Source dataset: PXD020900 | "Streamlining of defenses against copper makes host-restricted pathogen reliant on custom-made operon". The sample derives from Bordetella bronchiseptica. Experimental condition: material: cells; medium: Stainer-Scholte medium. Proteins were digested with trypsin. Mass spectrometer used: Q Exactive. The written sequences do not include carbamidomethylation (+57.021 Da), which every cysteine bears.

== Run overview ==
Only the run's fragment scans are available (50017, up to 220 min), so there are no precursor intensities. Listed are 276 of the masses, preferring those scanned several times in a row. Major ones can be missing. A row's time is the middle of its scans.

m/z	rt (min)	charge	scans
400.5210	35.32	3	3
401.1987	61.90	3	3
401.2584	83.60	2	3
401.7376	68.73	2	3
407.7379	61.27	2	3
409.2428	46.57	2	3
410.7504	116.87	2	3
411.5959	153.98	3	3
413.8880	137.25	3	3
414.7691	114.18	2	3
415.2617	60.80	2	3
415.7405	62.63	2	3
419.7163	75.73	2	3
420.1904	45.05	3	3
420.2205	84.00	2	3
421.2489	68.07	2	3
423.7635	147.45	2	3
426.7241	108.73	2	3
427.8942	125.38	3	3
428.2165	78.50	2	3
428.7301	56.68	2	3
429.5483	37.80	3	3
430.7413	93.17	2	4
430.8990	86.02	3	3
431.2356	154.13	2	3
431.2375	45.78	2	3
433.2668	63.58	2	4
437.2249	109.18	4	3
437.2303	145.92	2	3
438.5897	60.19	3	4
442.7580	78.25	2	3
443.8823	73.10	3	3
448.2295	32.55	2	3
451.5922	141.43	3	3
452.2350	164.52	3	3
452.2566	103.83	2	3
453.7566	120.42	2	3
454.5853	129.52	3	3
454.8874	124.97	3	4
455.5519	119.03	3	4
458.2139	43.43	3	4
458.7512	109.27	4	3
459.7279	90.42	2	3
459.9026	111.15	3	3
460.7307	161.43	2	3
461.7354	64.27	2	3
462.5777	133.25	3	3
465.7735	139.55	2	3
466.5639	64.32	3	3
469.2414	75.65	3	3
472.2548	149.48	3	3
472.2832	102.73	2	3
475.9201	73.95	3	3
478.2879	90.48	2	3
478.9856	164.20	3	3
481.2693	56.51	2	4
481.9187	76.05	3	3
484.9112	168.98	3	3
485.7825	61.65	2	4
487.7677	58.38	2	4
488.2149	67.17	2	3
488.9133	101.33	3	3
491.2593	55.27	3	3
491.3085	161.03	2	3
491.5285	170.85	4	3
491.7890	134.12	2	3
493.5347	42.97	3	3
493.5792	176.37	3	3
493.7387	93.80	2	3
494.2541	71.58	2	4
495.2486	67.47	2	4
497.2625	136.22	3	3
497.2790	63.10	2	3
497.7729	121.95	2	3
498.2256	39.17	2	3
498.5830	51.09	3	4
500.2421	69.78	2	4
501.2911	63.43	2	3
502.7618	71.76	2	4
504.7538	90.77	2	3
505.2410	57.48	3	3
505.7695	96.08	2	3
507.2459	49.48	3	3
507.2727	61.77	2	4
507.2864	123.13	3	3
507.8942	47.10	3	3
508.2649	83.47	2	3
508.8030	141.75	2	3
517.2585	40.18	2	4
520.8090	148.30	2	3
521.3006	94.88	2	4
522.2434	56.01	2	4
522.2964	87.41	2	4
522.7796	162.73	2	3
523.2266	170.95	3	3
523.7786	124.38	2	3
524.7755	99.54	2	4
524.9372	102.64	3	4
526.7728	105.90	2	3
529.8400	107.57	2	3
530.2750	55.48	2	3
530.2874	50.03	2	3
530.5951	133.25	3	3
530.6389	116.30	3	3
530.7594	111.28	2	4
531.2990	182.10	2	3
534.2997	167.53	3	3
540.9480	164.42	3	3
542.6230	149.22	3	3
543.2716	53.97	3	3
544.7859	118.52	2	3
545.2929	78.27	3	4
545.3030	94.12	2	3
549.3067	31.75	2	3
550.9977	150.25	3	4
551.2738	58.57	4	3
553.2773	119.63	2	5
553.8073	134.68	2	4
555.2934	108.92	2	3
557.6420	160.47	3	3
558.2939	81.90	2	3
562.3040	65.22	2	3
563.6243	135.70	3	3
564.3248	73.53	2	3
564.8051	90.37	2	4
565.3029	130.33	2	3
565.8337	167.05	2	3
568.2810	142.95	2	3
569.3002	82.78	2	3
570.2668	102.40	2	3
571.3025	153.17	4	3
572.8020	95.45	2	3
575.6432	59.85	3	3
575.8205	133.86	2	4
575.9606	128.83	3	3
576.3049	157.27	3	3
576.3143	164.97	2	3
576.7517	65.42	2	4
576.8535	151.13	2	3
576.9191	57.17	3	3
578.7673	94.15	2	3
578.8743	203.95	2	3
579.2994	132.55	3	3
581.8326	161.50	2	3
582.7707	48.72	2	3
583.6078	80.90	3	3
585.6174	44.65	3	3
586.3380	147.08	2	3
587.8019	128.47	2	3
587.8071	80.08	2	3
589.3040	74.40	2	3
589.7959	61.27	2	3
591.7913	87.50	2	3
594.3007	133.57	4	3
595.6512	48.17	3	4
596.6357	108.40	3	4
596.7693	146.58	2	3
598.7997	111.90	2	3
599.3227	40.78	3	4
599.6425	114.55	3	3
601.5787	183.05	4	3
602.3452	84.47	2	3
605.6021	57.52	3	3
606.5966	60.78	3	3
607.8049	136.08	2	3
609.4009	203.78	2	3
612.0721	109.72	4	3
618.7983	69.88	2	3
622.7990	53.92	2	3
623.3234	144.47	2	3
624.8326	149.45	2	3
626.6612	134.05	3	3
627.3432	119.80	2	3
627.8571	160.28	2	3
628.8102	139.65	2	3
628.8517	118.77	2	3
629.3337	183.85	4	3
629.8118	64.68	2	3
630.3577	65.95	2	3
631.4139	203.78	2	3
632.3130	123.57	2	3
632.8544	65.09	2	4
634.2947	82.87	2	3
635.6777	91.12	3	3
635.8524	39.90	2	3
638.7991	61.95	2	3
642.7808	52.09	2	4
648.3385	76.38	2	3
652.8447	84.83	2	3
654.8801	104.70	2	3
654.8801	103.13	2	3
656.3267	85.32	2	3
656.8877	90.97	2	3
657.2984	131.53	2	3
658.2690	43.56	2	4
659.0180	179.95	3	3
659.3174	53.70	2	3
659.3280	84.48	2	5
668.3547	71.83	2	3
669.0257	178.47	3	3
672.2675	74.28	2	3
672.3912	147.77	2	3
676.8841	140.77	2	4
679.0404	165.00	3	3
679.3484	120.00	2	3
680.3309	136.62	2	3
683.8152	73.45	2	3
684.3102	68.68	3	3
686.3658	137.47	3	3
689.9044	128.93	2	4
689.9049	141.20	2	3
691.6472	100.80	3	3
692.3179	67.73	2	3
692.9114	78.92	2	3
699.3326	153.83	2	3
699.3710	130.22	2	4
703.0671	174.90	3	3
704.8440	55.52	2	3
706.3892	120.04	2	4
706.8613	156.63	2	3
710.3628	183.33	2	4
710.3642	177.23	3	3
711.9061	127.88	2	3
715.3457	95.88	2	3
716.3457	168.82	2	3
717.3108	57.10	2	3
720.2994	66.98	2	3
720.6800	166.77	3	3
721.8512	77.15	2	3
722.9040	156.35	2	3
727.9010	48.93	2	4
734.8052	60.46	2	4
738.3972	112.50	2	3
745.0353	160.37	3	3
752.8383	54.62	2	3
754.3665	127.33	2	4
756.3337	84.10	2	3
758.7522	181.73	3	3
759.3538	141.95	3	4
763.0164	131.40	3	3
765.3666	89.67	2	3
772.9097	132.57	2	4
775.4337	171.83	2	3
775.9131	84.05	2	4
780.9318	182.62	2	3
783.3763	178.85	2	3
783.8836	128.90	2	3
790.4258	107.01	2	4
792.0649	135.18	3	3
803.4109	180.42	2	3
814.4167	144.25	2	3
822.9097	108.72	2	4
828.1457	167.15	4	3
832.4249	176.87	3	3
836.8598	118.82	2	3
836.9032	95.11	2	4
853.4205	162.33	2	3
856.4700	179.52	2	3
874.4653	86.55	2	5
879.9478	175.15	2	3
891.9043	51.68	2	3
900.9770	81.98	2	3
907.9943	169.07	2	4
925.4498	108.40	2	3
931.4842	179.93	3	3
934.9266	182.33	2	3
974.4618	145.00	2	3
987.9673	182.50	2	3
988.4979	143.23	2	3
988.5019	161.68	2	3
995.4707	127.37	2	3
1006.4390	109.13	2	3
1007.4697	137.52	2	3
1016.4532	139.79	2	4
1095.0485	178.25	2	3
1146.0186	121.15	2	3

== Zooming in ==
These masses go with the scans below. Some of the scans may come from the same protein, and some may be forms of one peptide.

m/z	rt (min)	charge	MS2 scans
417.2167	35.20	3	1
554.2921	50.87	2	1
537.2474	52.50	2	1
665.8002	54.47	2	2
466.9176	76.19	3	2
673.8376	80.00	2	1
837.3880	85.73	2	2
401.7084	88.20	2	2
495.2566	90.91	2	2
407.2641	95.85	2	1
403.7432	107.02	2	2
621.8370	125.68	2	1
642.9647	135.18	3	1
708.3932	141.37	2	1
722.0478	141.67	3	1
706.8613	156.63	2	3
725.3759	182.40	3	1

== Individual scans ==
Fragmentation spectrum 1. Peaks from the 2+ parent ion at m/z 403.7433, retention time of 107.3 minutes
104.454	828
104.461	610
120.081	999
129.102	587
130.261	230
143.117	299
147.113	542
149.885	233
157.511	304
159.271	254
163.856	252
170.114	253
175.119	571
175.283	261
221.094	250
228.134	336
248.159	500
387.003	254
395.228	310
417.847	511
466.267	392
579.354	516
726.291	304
Rank 1: GGIIAFTK (confidence 99%)
Source protein: 2-hydroxycyclohexanecarboxyl-CoA dehydrogenase (L490_4581, A0ABR4RKC0)
Annotated peaks: y1 at 147.11 | y2 at 248.16 | y3 at 395.23 | y4 at 466.27 | y5 at 579.35 | b3 at 228.13 | y1-H2O at 129.10 | immonium F at 120.08

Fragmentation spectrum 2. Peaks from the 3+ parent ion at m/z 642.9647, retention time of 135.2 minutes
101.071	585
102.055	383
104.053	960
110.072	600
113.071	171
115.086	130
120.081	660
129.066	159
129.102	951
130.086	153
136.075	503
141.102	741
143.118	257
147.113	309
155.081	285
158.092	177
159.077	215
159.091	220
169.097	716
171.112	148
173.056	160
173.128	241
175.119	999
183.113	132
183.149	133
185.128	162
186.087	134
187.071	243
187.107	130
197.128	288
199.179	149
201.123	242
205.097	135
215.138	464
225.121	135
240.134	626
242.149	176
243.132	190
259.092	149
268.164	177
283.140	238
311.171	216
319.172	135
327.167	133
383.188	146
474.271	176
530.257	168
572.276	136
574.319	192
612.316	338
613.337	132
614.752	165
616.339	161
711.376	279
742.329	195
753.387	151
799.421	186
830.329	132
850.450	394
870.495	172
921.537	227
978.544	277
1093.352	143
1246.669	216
Rank 1: DGMQADAEMGPLVTAQHR (confidence 70%); other (confidence 30%)
Source protein: methylmalonate-semialdehyde dehydrogenase (CoA acylating) (mmsA_1, A0ABR4RMF0), if the peptide is right
Annotated peaks: y1 at 175.12 | y5 at 612.32 | y6 at 711.38 | y8 at 921.54 | y9 at 978.54 | b2 at 173.06 | y1-NH3 at 158.09 | GPL internal at 268.16 | immonium Q at 101.07 | immonium E at 102.06 | immonium M at 104.05 | immonium H at 110.07

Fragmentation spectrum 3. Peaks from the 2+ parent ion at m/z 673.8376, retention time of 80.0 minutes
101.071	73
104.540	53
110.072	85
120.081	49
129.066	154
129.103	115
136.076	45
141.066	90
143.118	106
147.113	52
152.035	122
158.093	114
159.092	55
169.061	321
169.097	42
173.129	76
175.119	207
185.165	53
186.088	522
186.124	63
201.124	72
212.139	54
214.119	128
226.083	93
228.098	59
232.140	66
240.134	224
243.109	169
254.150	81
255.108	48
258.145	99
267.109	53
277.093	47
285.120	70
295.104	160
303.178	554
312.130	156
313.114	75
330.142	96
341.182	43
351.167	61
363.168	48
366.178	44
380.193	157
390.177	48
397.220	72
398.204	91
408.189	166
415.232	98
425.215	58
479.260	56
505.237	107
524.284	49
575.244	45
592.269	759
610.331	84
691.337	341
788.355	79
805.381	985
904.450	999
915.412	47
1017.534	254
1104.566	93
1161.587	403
Rank 1: GQGSIVNVSSDAGR (confidence 99%)
Source protein: 2-hydroxycyclohexanecarboxyl-CoA dehydrogenase (L490_4581, A0ABR4RKC0)
Annotated peaks: y1 at 175.12 | y2 at 232.14 | y3 at 303.18 | y5 at 505.24 | y6 at 592.27 | y7 at 691.34 | y8 at 805.38 | y9 at 904.45 | y10 at 1017.53 | y11 at 1104.57 | y12 at 1161.59 | b2 at 186.09 | b3 at 243.11 | b4 at 330.14 | y6-NH3 at 575.24 | y8-NH3 at 788.36 | b2-NH3 at 169.06 | b3-NH3 at 226.08 | b4-H2O at 312.13 | b4-NH3 at 313.11 | b5-H2O at 425.22 | b6-H2O at 524.28 | a2 at 158.09 | AG internal at 129.07 | SI-CO internal at 173.13 | VN-CO internal at 186.12 | SI internal at 201.12 | VN internal at 214.12 | GSI-H2O internal at 240.13 | GSI internal at 258.15 | immonium Q at 101.07

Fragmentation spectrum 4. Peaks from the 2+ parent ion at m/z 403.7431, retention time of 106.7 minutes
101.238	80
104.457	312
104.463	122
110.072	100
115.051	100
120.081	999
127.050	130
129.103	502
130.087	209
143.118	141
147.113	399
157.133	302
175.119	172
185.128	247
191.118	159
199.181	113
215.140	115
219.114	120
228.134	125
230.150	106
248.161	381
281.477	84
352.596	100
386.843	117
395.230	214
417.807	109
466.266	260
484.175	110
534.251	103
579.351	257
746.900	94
The same precursor as scan 1. Shared peaks include scan 1's b3, y1, y2, y3, y4 and y5.
Rank 1: GGIIAFTK (confidence 99%)
Source protein: 2-hydroxycyclohexanecarboxyl-CoA dehydrogenase (L490_4581, A0ABR4RKC0)
Annotated peaks: y1 at 147.11 | y2 at 248.16 | y3 at 395.23 | y4 at 466.27 | y5 at 579.35 | b2 at 115.05 | b3 at 228.13 | y1-H2O at 129.10 | y1-NH3 at 130.09 | y2-H2O at 230.15 | IA-CO internal at 157.13 | IA internal at 185.13 | AF-CO internal at 191.12 | AF internal at 219.11 | immonium F at 120.08

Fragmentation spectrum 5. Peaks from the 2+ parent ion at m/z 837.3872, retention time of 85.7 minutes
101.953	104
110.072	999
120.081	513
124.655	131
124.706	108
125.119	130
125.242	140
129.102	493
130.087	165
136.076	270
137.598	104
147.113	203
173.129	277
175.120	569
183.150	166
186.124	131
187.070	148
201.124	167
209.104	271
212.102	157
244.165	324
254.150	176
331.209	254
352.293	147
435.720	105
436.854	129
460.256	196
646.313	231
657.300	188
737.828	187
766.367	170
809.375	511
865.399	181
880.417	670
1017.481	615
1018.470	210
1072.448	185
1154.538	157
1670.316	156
Rank 1: SLFGDHHAYGEEGVR (confidence 99%)
Source protein: methylmalonate-semialdehyde dehydrogenase (CoA acylating) (mmsA_1, A0ABR4RMF0)
Annotated peaks: y1 at 175.12 | y3 at 331.21 | y4 at 460.26 | y6 at 646.31 | y7 at 809.38 | y8 at 880.42 | y9 at 1017.48 | y10 at 1154.54 | b2 at 201.12 | b6 at 657.30 | b8 at 865.40 | a2 at 173.13 | HA internal at 209.10 | immonium H at 110.07 | immonium F at 120.08 | immonium Y at 136.08

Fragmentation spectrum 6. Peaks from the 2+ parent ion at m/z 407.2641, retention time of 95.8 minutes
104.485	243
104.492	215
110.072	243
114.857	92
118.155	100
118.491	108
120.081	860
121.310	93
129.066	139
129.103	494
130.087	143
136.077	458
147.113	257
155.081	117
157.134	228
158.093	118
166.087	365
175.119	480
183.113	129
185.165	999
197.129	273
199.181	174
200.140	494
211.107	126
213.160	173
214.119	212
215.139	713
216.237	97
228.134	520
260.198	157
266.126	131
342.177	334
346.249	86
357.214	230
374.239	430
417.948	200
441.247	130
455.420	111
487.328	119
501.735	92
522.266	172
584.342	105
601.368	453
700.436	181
Rank 1: IVNINLK (confidence 99%)
Source protein: 2-hydroxycyclohexanecarboxyl-CoA dehydrogenase (L490_4581, A0ABR4RKC0)
Annotated peaks: y1 at 147.11 | y2 at 260.20 | y3 at 374.24 | y4 at 487.33 | y5 at 601.37 | y6 at 700.44 | b2 at 213.16 | y1-H2O at 129.10 | y1-NH3 at 130.09 | y3-NH3 at 357.21 | y5-NH3 at 584.34 | a2 at 185.17 | NIN internal at 342.18 | VNIN internal at 441.25

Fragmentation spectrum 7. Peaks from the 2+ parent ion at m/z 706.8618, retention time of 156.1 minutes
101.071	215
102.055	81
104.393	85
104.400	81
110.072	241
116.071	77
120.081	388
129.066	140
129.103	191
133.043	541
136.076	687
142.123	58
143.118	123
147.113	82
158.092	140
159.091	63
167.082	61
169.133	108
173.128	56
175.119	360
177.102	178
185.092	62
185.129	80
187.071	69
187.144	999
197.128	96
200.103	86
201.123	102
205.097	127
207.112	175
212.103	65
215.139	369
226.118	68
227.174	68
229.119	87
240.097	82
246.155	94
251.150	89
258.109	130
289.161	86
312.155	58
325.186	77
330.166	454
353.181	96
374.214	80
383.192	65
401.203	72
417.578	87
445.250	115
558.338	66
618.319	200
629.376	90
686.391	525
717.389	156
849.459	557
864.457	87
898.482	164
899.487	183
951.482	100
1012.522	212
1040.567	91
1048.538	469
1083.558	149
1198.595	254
Rank 1: TLDAYYGALAQAR (confidence 99%)
Source protein: Coproporphyrinogen-III oxidase (hemN, A0ABR4RCJ9)
Annotated peaks: y1 at 175.12 | y2 at 246.16 | y3 at 374.21 | y4 at 445.25 | y5 at 558.34 | y6 at 629.38 | y7 at 686.39 | y8 at 849.46 | y9 at 1012.52 | y10 at 1083.56 | y11 at 1198.60 | b2 at 215.14 | b3 at 330.17 | b4 at 401.20 | y1-NH3 at 158.09 | b2-H2O at 197.13 | b3-H2O at 312.16 | b4-H2O at 383.19 | a2 at 187.14 | GA internal at 129.07 | AL internal at 185.13 | DA internal at 187.07 | AQ internal at 200.10 | LD-CO internal at 201.12 | LD internal at 229.12 | immonium Q at 101.07 | immonium Y at 136.08
Further peaks fit a co-eluting peptide: GFCPSFVTVEGGR, charge 2, m/z 706.83; its peaks: b2 at 205.10 | y3 at 289.16 | y6 at 618.32 | y7 at 717.39 | y8 at 864.46 | y10 at 1048.54

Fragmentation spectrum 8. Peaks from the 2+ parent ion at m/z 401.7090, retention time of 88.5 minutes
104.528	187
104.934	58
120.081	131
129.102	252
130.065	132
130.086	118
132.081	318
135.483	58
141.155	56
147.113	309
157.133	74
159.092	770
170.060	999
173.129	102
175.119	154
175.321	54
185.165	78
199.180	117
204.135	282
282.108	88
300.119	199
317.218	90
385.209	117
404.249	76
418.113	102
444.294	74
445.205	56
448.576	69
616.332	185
Rank 1: WPDSIGK (confidence 99%)
Source protein: methylmalonate-semialdehyde dehydrogenase (CoA acylating) (mmsA_1, A0ABR4RMF0)
Annotated peaks: y1 at 147.11 | y2 at 204.14 | y3 at 317.22 | y4 at 404.25 | y6 at 616.33 | y1-H2O at 129.10 | y1-NH3 at 130.09 | PDS-H2O internal at 282.11 | PDS internal at 300.12 | immonium W at 159.09

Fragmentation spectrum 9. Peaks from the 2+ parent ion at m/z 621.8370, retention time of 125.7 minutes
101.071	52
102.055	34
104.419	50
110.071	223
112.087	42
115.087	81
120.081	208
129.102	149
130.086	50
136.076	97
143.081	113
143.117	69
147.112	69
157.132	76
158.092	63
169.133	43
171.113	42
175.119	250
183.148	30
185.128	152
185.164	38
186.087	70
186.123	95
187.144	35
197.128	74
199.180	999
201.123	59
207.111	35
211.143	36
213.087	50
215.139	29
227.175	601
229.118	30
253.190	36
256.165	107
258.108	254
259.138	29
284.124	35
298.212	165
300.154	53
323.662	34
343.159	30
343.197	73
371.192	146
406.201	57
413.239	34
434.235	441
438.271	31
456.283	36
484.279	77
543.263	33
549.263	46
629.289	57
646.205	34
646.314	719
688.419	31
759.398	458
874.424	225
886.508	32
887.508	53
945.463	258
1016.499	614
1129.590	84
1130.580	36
Rank 1: ILAADLPDASTR (confidence 99%)
Source protein: Coproporphyrinogen-III oxidase (hemN, A0ABR4RCJ9)
Annotated peaks: y1 at 175.12 | y4 at 434.24 | y5 at 549.26 | y6 at 646.31 | y6++ at 323.66 | y7 at 759.40 | y8 at 874.42 | y9 at 945.46 | y10 at 1016.50 | y11 at 1129.59 | b2 at 227.18 | b3 at 298.21 | b5 at 484.28 | y1-NH3 at 158.09 | y2-NH3 at 259.14 | y6-NH3 at 629.29 | a2 at 199.18 | a5 at 456.28 | AA-CO internal at 115.09 | AA internal at 143.08 | LA-CO internal at 157.13 | LP-CO internal at 183.15 | LA internal at 185.13 | DL-CO internal at 201.12 | LP internal at 211.14 | PD internal at 213.09 | DL internal at 229.12 | LAA internal at 256.17 | AAD internal at 258.11 | PDA internal at 284.12 | ADL internal at 300.15 | LAAD internal at 371.19 | immonium R-NH3 at 112.09

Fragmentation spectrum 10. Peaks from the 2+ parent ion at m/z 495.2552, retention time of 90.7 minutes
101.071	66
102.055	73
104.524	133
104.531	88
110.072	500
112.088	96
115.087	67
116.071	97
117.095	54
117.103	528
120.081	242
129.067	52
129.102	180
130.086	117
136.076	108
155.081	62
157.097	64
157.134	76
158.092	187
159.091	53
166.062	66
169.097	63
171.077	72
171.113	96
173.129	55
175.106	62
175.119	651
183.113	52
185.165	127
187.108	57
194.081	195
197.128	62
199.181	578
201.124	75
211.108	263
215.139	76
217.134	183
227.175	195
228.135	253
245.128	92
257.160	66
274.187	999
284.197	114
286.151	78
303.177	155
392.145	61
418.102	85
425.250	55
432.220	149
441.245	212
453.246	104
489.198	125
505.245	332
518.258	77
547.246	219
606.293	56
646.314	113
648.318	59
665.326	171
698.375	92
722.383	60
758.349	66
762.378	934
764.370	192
Rank 1: VQPFEDVR (confidence 99%)
Source protein: Coproporphyrinogen-III oxidase (hemN, A0ABR4RCJ9)
Annotated peaks: y1 at 175.12 | y2 at 274.19 | y4 at 518.26 | y5 at 665.33 | y6 at 762.38 | b2 at 228.14 | y1-NH3 at 158.09 | y2-NH3 at 257.16 | b2-NH3 at 211.11 | FED internal at 392.15 | PFED internal at 489.20 | immonium Q at 101.07 | immonium E at 102.06 | immonium R-NH3 at 112.09 | immonium F at 120.08
Further peaks fit a co-eluting peptide: TTIHPTAIVDEGAR, charge 3, m/z 494.26; its peaks: y3 at 303.18 | y4 at 432.22 | b4 at 453.25 | y5 at 547.25 | y6 at 646.31 | b7 at 722.38

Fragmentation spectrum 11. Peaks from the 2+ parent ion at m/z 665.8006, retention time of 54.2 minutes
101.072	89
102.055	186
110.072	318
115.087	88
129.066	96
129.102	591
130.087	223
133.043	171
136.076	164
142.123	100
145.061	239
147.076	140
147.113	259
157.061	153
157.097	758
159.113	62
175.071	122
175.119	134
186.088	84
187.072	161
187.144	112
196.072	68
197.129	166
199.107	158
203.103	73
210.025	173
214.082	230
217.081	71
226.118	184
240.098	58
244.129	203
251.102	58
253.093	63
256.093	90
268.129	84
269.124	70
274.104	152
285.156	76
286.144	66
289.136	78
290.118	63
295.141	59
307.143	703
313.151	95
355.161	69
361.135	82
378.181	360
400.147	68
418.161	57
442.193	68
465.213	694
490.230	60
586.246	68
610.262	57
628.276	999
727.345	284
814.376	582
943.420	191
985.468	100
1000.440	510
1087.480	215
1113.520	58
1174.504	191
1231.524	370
Rank 1: VGSSGESVYSACK (confidence 99%)
Source protein: 2-hydroxycyclohexanecarboxyl-CoA dehydrogenase (L490_4581, A0ABR4RKC0)
Annotated peaks: y1 at 147.11 | y2 at 307.14 | y3 at 378.18 | y4 at 465.21 | y5 at 628.28 | y6 at 727.35 | y7 at 814.38 | y8 at 943.42 | y9 at 1000.44 | y10 at 1087.48 | y11 at 1174.50 | y12 at 1231.52 | b2 at 157.10 | b3 at 244.13 | y1-NH3 at 130.09 | y2-H2O at 289.14 | y2-NH3 at 290.12 | y5-H2O at 610.26 | b3-H2O at 226.12 | b4-H2O at 313.15 | b7-H2O at 586.25 | a2 at 129.10 | GS internal at 145.06 | SS-CO internal at 147.08 | SS-H2O internal at 157.06 | SS internal at 175.07 | GE internal at 187.07 | ES internal at 217.08 | YS internal at 251.10 | SGE-H2O internal at 256.09 | SGE internal at 274.10 | SSGE internal at 361.14 | immonium E at 102.06 | immonium C(cam) at 133.04 | immonium Y at 136.08

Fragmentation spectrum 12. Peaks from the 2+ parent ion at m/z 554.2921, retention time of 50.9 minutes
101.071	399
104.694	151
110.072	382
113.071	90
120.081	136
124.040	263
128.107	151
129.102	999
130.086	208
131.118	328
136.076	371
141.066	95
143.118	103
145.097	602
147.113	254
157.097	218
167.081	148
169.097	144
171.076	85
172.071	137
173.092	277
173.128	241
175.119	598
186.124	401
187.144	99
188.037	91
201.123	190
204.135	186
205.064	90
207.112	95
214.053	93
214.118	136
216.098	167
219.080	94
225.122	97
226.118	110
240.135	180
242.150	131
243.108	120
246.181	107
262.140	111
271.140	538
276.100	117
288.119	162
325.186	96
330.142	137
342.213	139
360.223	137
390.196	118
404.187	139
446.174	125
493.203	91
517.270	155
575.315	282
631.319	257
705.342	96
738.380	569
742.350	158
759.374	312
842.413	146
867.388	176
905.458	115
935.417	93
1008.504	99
Rank 1: VGNVYSQNVK (confidence 99%)
Source protein: Coproporphyrinogen-III oxidase (hemN, A0ABR4RCJ9)
Annotated peaks: y1 at 147.11 | y2 at 246.18 | y3 at 360.22 | y5 at 575.32 | y6 at 738.38 | y9 at 1008.50 | b2 at 157.10 | b3 at 271.14 | y1-NH3 at 130.09 | y3-H2O at 342.21 | a2 at 129.10 | SQN internal at 330.14 | YSQN internal at 493.20 | immonium Q at 101.07 | immonium Y at 136.08
Further peaks fit a co-eluting peptide: VTM[Oxidation]QNLNDR, charge 2, m/z 553.77; its peaks: y1 at 175.12 | b2 at 201.12 | y3 at 404.19 | y4 at 517.27 | y5 at 631.32 | y6 at 759.37

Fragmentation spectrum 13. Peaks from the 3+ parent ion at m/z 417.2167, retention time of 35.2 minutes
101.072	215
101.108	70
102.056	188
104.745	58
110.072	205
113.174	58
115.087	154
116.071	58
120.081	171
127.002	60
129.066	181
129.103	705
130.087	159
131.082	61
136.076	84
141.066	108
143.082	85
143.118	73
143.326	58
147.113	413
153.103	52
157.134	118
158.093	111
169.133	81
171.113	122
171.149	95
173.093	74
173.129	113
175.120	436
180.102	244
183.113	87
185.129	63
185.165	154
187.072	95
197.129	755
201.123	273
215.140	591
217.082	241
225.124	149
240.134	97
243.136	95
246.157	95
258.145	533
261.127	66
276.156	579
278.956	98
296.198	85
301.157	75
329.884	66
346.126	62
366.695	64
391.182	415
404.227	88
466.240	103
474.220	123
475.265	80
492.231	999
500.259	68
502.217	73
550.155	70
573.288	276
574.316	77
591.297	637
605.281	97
Rank 1: unassigned

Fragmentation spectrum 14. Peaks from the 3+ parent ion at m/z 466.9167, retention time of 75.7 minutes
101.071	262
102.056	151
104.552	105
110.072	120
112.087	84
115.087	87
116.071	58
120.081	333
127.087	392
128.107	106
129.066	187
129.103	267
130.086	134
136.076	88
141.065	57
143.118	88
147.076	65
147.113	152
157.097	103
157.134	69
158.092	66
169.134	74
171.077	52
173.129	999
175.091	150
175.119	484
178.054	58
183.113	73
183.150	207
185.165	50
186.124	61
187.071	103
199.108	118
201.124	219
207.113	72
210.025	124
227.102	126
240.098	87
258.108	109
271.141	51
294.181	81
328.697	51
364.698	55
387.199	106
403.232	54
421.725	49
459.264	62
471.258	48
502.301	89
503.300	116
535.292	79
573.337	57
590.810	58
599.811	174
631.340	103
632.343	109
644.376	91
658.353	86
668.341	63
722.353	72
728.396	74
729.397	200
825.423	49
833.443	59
Rank 1: TVEQVGELRPDR (confidence 99%)
Source protein: Coproporphyrinogen-III oxidase (hemN, A0ABR4RCJ9)
Annotated peaks: y1 at 175.12 | y3 at 387.20 | y5++ at 328.70 | y7++ at 421.73 | y8++ at 471.26 | y9++ at 535.29 | y10++ at 599.81 | b2 at 201.12 | y1-NH3 at 158.09 | y7-NH3 at 825.42 | y10-H2O++ at 590.81 | b2-H2O at 183.11 | a2 at 173.13 | immonium Q at 101.07 | immonium E at 102.06 | immonium R-NH3 at 112.09
Further peaks fit a co-eluting peptide: AMPEVVER, charge 2, m/z 465.74; its peaks: y3 at 403.23 | y4 at 502.30 | y5 at 631.34 | y6 at 728.40

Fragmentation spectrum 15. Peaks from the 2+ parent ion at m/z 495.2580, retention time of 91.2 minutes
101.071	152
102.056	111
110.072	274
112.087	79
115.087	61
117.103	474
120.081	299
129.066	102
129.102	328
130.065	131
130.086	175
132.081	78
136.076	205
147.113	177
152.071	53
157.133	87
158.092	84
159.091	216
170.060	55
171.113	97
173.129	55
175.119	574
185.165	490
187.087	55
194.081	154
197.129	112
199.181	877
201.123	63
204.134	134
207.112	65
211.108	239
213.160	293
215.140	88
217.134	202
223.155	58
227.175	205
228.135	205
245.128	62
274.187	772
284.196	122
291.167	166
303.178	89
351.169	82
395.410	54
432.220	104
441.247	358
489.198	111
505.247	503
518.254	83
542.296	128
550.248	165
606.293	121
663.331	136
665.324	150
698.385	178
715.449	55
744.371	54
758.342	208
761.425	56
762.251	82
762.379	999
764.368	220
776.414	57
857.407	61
Same precursor as scan 10. Recurring here: that scan's b2, y1, y2, y4, y5 and y6.
Rank 1: VQPFEDVR (confidence 99%)
Source protein: Coproporphyrinogen-III oxidase (hemN, A0ABR4RCJ9)
Annotated peaks: y1 at 175.12 | y2 at 274.19 | y4 at 518.25 | y5 at 665.32 | y6 at 762.38 | b2 at 228.14 | y1-NH3 at 158.09 | y6-H2O at 744.37 | b2-NH3 at 211.11 | PFED internal at 489.20 | immonium Q at 101.07 | immonium E at 102.06 | immonium R-NH3 at 112.09 | immonium F at 120.08
Further peaks fit a co-eluting peptide: ILGVTPGM[Oxidation]GK, charge 2, m/z 494.78; its peaks: y1 at 147.11 | y2 at 204.13 | b2 at 227.18 | b3 at 284.20 | y3 at 351.17 | y5 at 505.25 | y6 at 606.29

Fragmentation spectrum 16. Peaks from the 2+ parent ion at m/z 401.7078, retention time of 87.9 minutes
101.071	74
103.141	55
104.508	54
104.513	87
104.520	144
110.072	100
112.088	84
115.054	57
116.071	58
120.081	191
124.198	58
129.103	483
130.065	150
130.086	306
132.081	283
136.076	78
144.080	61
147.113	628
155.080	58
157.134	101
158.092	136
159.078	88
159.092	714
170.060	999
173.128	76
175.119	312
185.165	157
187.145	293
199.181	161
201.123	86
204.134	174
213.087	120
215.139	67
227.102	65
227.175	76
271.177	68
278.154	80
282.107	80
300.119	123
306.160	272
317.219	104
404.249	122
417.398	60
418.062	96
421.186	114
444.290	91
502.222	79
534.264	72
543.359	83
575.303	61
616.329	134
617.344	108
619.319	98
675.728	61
The same precursor as scan 8. Recurring here: scan 8's y1, y2, y3, y4 and y6.
Rank 1: WPDSIGK (confidence 99%)
Source protein: methylmalonate-semialdehyde dehydrogenase (CoA acylating) (mmsA_1, A0ABR4RMF0)
Annotated peaks: y1 at 147.11 | y2 at 204.13 | y3 at 317.22 | y4 at 404.25 | y6 at 616.33 | y1-H2O at 129.10 | y1-NH3 at 130.09 | PDS-H2O internal at 282.11 | PDS internal at 300.12 | immonium W at 159.09

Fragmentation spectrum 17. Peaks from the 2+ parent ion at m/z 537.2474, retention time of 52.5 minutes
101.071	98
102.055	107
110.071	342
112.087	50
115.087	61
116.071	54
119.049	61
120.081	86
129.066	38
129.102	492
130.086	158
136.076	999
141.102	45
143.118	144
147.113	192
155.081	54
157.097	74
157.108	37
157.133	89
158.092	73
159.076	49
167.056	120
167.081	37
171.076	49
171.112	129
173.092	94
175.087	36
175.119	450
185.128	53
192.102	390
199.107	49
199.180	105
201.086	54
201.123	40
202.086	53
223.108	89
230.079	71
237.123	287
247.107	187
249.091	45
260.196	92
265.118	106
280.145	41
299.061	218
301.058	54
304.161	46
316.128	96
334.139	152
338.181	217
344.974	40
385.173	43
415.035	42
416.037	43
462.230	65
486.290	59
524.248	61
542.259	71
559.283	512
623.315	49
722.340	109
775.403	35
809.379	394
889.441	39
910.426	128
Rank 1: YTSYPTADR (confidence 99%)
Source protein: Coproporphyrinogen-III oxidase (hemN, A0ABR4RCJ9)
Annotated peaks: y1 at 175.12 | y4 at 462.23 | y5 at 559.28 | y5++ at 280.15 | y6 at 722.34 | y7 at 809.38 | y8 at 910.43 | b2 at 265.12 | y1-H2O at 157.11 | y1-NH3 at 158.09 | y4-NH3++ at 223.11 | y5-NH3 at 542.26 | b2-H2O at 247.11 | b3-H2O at 334.14 | a2 at 237.12 | TA-H2O internal at 155.08 | PT-CO internal at 171.11 | TA internal at 173.09 | PT internal at 199.11 | PTAD internal at 385.17 | immonium R-NH3 at 112.09 | immonium Y at 136.08

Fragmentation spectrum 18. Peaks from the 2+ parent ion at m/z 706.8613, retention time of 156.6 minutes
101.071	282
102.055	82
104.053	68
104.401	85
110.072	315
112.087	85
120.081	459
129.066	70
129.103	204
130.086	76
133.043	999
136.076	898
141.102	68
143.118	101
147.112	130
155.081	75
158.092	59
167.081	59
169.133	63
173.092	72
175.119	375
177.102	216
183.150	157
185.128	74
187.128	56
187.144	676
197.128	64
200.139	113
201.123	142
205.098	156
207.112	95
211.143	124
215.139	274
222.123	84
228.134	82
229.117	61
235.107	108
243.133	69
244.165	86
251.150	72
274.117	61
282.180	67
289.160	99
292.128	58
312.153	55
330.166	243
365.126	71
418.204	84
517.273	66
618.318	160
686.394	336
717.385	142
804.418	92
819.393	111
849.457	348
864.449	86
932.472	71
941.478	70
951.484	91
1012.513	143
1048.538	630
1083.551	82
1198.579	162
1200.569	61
The same precursor as scan 7. The peaks in common include scan 7's b2, b3, y1, y7, y8, y9, y10 and y11.
Rank 1: TLDAYYGALAQAR (confidence 99%)
Source protein: Coproporphyrinogen-III oxidase (hemN, A0ABR4RCJ9)
Annotated peaks: y1 at 175.12 | y7 at 686.39 | y8 at 849.46 | y9 at 1012.51 | y10 at 1083.55 | y11 at 1198.58 | b2 at 215.14 | b3 at 330.17 | y1-NH3 at 158.09 | b2-H2O at 197.13 | b3-H2O at 312.15 | a2 at 187.14 | YGA internal at 292.13 | immonium Q at 101.07 | immonium R-NH3 at 112.09 | immonium Y at 136.08
Further peaks fit a co-eluting peptide: GFCPSFVTVEGGR, charge 2, m/z 706.83; its peaks: b2 at 205.10 | y3 at 289.16 | b3 at 365.13 | y4 at 418.20 | y5 at 517.27 | y6 at 618.32 | y7 at 717.39 | y9 at 951.48 | y10 at 1048.54

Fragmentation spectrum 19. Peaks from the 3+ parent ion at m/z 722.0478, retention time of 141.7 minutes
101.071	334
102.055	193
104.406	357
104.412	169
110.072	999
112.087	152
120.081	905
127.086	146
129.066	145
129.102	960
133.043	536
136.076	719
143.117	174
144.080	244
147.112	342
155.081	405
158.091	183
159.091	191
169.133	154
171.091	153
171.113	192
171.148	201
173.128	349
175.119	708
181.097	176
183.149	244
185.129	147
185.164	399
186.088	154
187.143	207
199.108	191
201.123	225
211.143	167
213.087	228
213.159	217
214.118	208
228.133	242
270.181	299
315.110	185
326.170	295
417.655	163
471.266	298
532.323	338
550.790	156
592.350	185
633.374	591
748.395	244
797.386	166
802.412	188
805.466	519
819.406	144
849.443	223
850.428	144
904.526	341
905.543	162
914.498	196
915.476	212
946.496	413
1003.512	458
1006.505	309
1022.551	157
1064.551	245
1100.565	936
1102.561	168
Rank 1: KHINVNVVCPGPTDTPLFR (confidence 99%)
Source protein: 2-hydroxycyclohexanecarboxyl-CoA dehydrogenase (L490_4581, A0ABR4RKC0)
Annotated peaks: y1 at 175.12 | y4 at 532.32 | y5 at 633.37 | y6 at 748.40 | y7 at 849.44 | y8 at 946.50 | y9 at 1003.51 | y10 at 1100.57 | y10++ at 550.79 | b5 at 592.35 | b7 at 805.47 | b8 at 904.53 | b9 at 1064.55 | y1-NH3 at 158.09 | CPG internal at 315.11 | immonium H at 110.07 | immonium R-NH3 at 112.09 | immonium F at 120.08 | immonium C(cam) at 133.04

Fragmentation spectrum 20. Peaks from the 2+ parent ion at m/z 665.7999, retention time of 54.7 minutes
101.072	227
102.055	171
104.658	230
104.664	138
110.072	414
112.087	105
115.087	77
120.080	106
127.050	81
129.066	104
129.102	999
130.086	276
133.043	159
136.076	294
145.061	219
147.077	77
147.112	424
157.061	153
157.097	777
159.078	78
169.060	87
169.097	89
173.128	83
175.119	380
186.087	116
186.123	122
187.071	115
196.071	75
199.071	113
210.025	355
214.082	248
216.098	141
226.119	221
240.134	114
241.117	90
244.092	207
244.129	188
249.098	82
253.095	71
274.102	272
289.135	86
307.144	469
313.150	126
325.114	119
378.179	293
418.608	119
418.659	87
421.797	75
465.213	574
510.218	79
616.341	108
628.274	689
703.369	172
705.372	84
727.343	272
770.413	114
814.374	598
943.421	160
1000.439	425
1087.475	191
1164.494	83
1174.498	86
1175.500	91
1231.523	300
The same precursor as scan 11. Recurring here: scan 11's y5, y6, y7, y8, y9, y10, y11 and y12.
Rank 1: VGSSGESVYSACK (confidence 99%)
Source protein: 2-hydroxycyclohexanecarboxyl-CoA dehydrogenase (L490_4581, A0ABR4RKC0)
Annotated peaks: y1 at 147.11 | y2 at 307.14 | y3 at 378.18 | y4 at 465.21 | y5 at 628.27 | y6 at 727.34 | y7 at 814.37 | y8 at 943.42 | y9 at 1000.44 | y10 at 1087.48 | y11 at 1174.50 | y12 at 1231.52 | b2 at 157.10 | b3 at 244.13 | y1-NH3 at 130.09 | y2-H2O at 289.14 | b3-H2O at 226.12 | b4-H2O at 313.15 | a2 at 129.10 | GS-H2O internal at 127.05 | GS internal at 145.06 | SA internal at 159.08 | GE-H2O internal at 169.06 | GE internal at 187.07 | SGE internal at 274.10 | immonium E at 102.06 | immonium C(cam) at 133.04 | immonium Y at 136.08 | y11 isotope at 1175.50

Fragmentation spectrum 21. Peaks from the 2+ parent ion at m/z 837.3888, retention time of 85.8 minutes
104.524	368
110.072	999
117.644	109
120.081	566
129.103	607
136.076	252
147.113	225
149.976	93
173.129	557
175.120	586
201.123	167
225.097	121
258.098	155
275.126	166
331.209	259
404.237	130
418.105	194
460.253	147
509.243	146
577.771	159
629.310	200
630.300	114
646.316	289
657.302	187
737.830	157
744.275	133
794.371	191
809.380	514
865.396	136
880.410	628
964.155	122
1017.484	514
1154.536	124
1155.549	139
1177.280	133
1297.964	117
Same precursor as scan 5 and at about the same time. The peaks in common include that scan's y1, y3, y4, y6, y7, y8, y9 and y10.
Rank 1: SLFGDHHAYGEEGVR (confidence 99%)
Source protein: methylmalonate-semialdehyde dehydrogenase (CoA acylating) (mmsA_1, A0ABR4RMF0)
Annotated peaks: y1 at 175.12 | y3 at 331.21 | y4 at 460.25 | y6 at 646.32 | y7 at 809.38 | y8 at 880.41 | y9 at 1017.48 | y9++ at 509.24 | y10 at 1154.54 | y10++ at 577.77 | b2 at 201.12 | b6 at 657.30 | b8 at 865.40 | a2 at 173.13 | HH internal at 275.13 | immonium H at 110.07 | immonium F at 120.08 | immonium Y at 136.08 | y10 isotope at 1155.55

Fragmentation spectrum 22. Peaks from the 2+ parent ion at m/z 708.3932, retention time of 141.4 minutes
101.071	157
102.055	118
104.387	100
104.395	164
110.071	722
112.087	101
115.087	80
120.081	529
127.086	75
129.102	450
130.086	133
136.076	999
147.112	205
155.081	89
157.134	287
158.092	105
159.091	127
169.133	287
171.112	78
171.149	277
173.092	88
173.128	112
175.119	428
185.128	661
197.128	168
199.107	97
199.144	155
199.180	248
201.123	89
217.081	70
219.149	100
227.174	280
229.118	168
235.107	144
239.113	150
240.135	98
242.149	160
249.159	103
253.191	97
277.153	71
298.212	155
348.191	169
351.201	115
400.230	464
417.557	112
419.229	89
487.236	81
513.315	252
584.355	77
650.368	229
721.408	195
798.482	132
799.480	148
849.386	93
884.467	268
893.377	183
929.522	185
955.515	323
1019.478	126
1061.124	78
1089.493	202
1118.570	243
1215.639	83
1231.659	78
Rank 1: IALYAYAHLPQR (confidence 99%)
Source protein: Coproporphyrinogen-III oxidase (hemN, A0ABR4RCJ9)
Annotated peaks: y1 at 175.12 | y3 at 400.23 | y4 at 513.32 | y5 at 650.37 | y6 at 721.41 | y7 at 884.47 | y8 at 955.52 | y9 at 1118.57 | y10 at 1231.66 | b2 at 185.13 | b3 at 298.21 | y1-NH3 at 158.09 | a2 at 157.13 | YA internal at 235.11 | LY-CO internal at 249.16 | LY internal at 277.15 | ALY internal at 348.19 | ALYA internal at 419.23 | immonium Q at 101.07 | immonium H at 110.07 | immonium R-NH3 at 112.09 | immonium Y at 136.08

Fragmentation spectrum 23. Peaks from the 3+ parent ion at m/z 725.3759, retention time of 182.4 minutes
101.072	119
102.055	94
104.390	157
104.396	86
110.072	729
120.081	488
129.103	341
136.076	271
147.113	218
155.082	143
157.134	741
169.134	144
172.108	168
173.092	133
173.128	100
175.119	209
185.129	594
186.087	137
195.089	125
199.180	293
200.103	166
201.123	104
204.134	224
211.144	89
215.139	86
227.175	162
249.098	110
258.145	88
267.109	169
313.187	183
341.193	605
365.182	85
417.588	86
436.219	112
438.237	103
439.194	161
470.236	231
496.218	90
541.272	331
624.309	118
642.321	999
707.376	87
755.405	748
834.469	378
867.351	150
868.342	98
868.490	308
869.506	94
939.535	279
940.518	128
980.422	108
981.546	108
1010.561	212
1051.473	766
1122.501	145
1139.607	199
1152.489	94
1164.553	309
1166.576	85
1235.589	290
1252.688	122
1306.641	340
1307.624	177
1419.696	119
Rank 1: ALLDEHQDELAALITAEHGK (confidence 99%)
Source protein: methylmalonate-semialdehyde dehydrogenase (CoA acylating) (mmsA_1, A0ABR4RMF0)
Annotated peaks: y1 at 147.11 | y2 at 204.13 | y3 at 341.19 | y4 at 470.24 | y5 at 541.27 | y6 at 642.32 | y7 at 755.41 | y8 at 868.49 | y9 at 939.54 | y10 at 1010.56 | y12 at 1252.69 | b2 at 185.13 | b9 at 1051.47 | b10 at 1164.55 | b11 at 1235.59 | b12 at 1306.64 | y1-H2O at 129.10 | y6-H2O at 624.31 | a2 at 157.13 | TA-H2O internal at 155.08 | TA internal at 173.09 | HG internal at 195.09 | LL-CO internal at 199.18 | IT internal at 215.14 | LL internal at 227.18 | EH-H2O internal at 249.10 | EH internal at 267.11 | TAEH internal at 439.19 | immonium Q at 101.07 | immonium E at 102.06 | immonium H at 110.07

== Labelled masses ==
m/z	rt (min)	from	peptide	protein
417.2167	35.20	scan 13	unknown	-
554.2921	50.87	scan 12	VGNVYSQNVK	hemN
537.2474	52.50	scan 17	YTSYPTADR	hemN
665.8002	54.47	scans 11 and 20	VGSSGESVYSACK	2-hydroxycyclohexanecarboxyl-CoA dehydrogenase (A0ABR4RKC0)
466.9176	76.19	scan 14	TVEQVGELRPDR	hemN
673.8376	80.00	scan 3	GQGSIVNVSSDAGR	2-hydroxycyclohexanecarboxyl-CoA dehydrogenase (A0ABR4RKC0)
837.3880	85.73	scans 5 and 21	SLFGDHHAYGEEGVR	methylmalonate-semialdehyde dehydrogenase (CoA acylating) (A0ABR4RMF0)
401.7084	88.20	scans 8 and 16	WPDSIGK	methylmalonate-semialdehyde dehydrogenase (CoA acylating) (A0ABR4RMF0)
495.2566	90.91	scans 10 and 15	VQPFEDVR	hemN
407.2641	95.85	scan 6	IVNINLK	2-hydroxycyclohexanecarboxyl-CoA dehydrogenase (A0ABR4RKC0)
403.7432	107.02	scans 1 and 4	GGIIAFTK	2-hydroxycyclohexanecarboxyl-CoA dehydrogenase (A0ABR4RKC0)
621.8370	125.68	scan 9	ILAADLPDASTR	hemN
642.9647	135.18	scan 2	DGMQADAEMGPLVTAQHR (uncertain)	methylmalonate-semialdehyde dehydrogenase (CoA acylating) (A0ABR4RMF0), if the peptide is right
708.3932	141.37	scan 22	IALYAYAHLPQR	hemN
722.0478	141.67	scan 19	KHINVNVVCPGPTDTPLFR	2-hydroxycyclohexanecarboxyl-CoA dehydrogenase (A0ABR4RKC0)
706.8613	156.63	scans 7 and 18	TLDAYYGALAQAR	hemN
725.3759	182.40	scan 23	ALLDEHQDELAALITAEHGK	methylmalonate-semialdehyde dehydrogenase (CoA acylating) (A0ABR4RMF0)

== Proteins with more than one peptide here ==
- Scans 1, 3, 4, 6, 11, 19 and 20: 5 peptides of 2-hydroxycyclohexanecarboxyl-CoA dehydrogenase (L490_4581, A0ABR4RKC0). These scans cover residues 110-116, 133-167 and 176-194 of its 255 residues.
- Scans 5, 8, 16, 21 and 23: 3 peptides of methylmalonate-semialdehyde dehydrogenase (CoA acylating) (mmsA_1, A0ABR4RMF0). These scans cover residues 74-93, 455-469 and 481-487 of its 497 residues. Scan 2 may belong here too.
- Scans 7, 9, 10, 12, 14, 15, 17, 18 and 22: 7 peptides of Coproporphyrinogen-III oxidase (hemN, A0ABR4RCJ9). These scans cover residues 52-60, 219-226, 259-282, 289-300 and 366-388 of its 491 residues.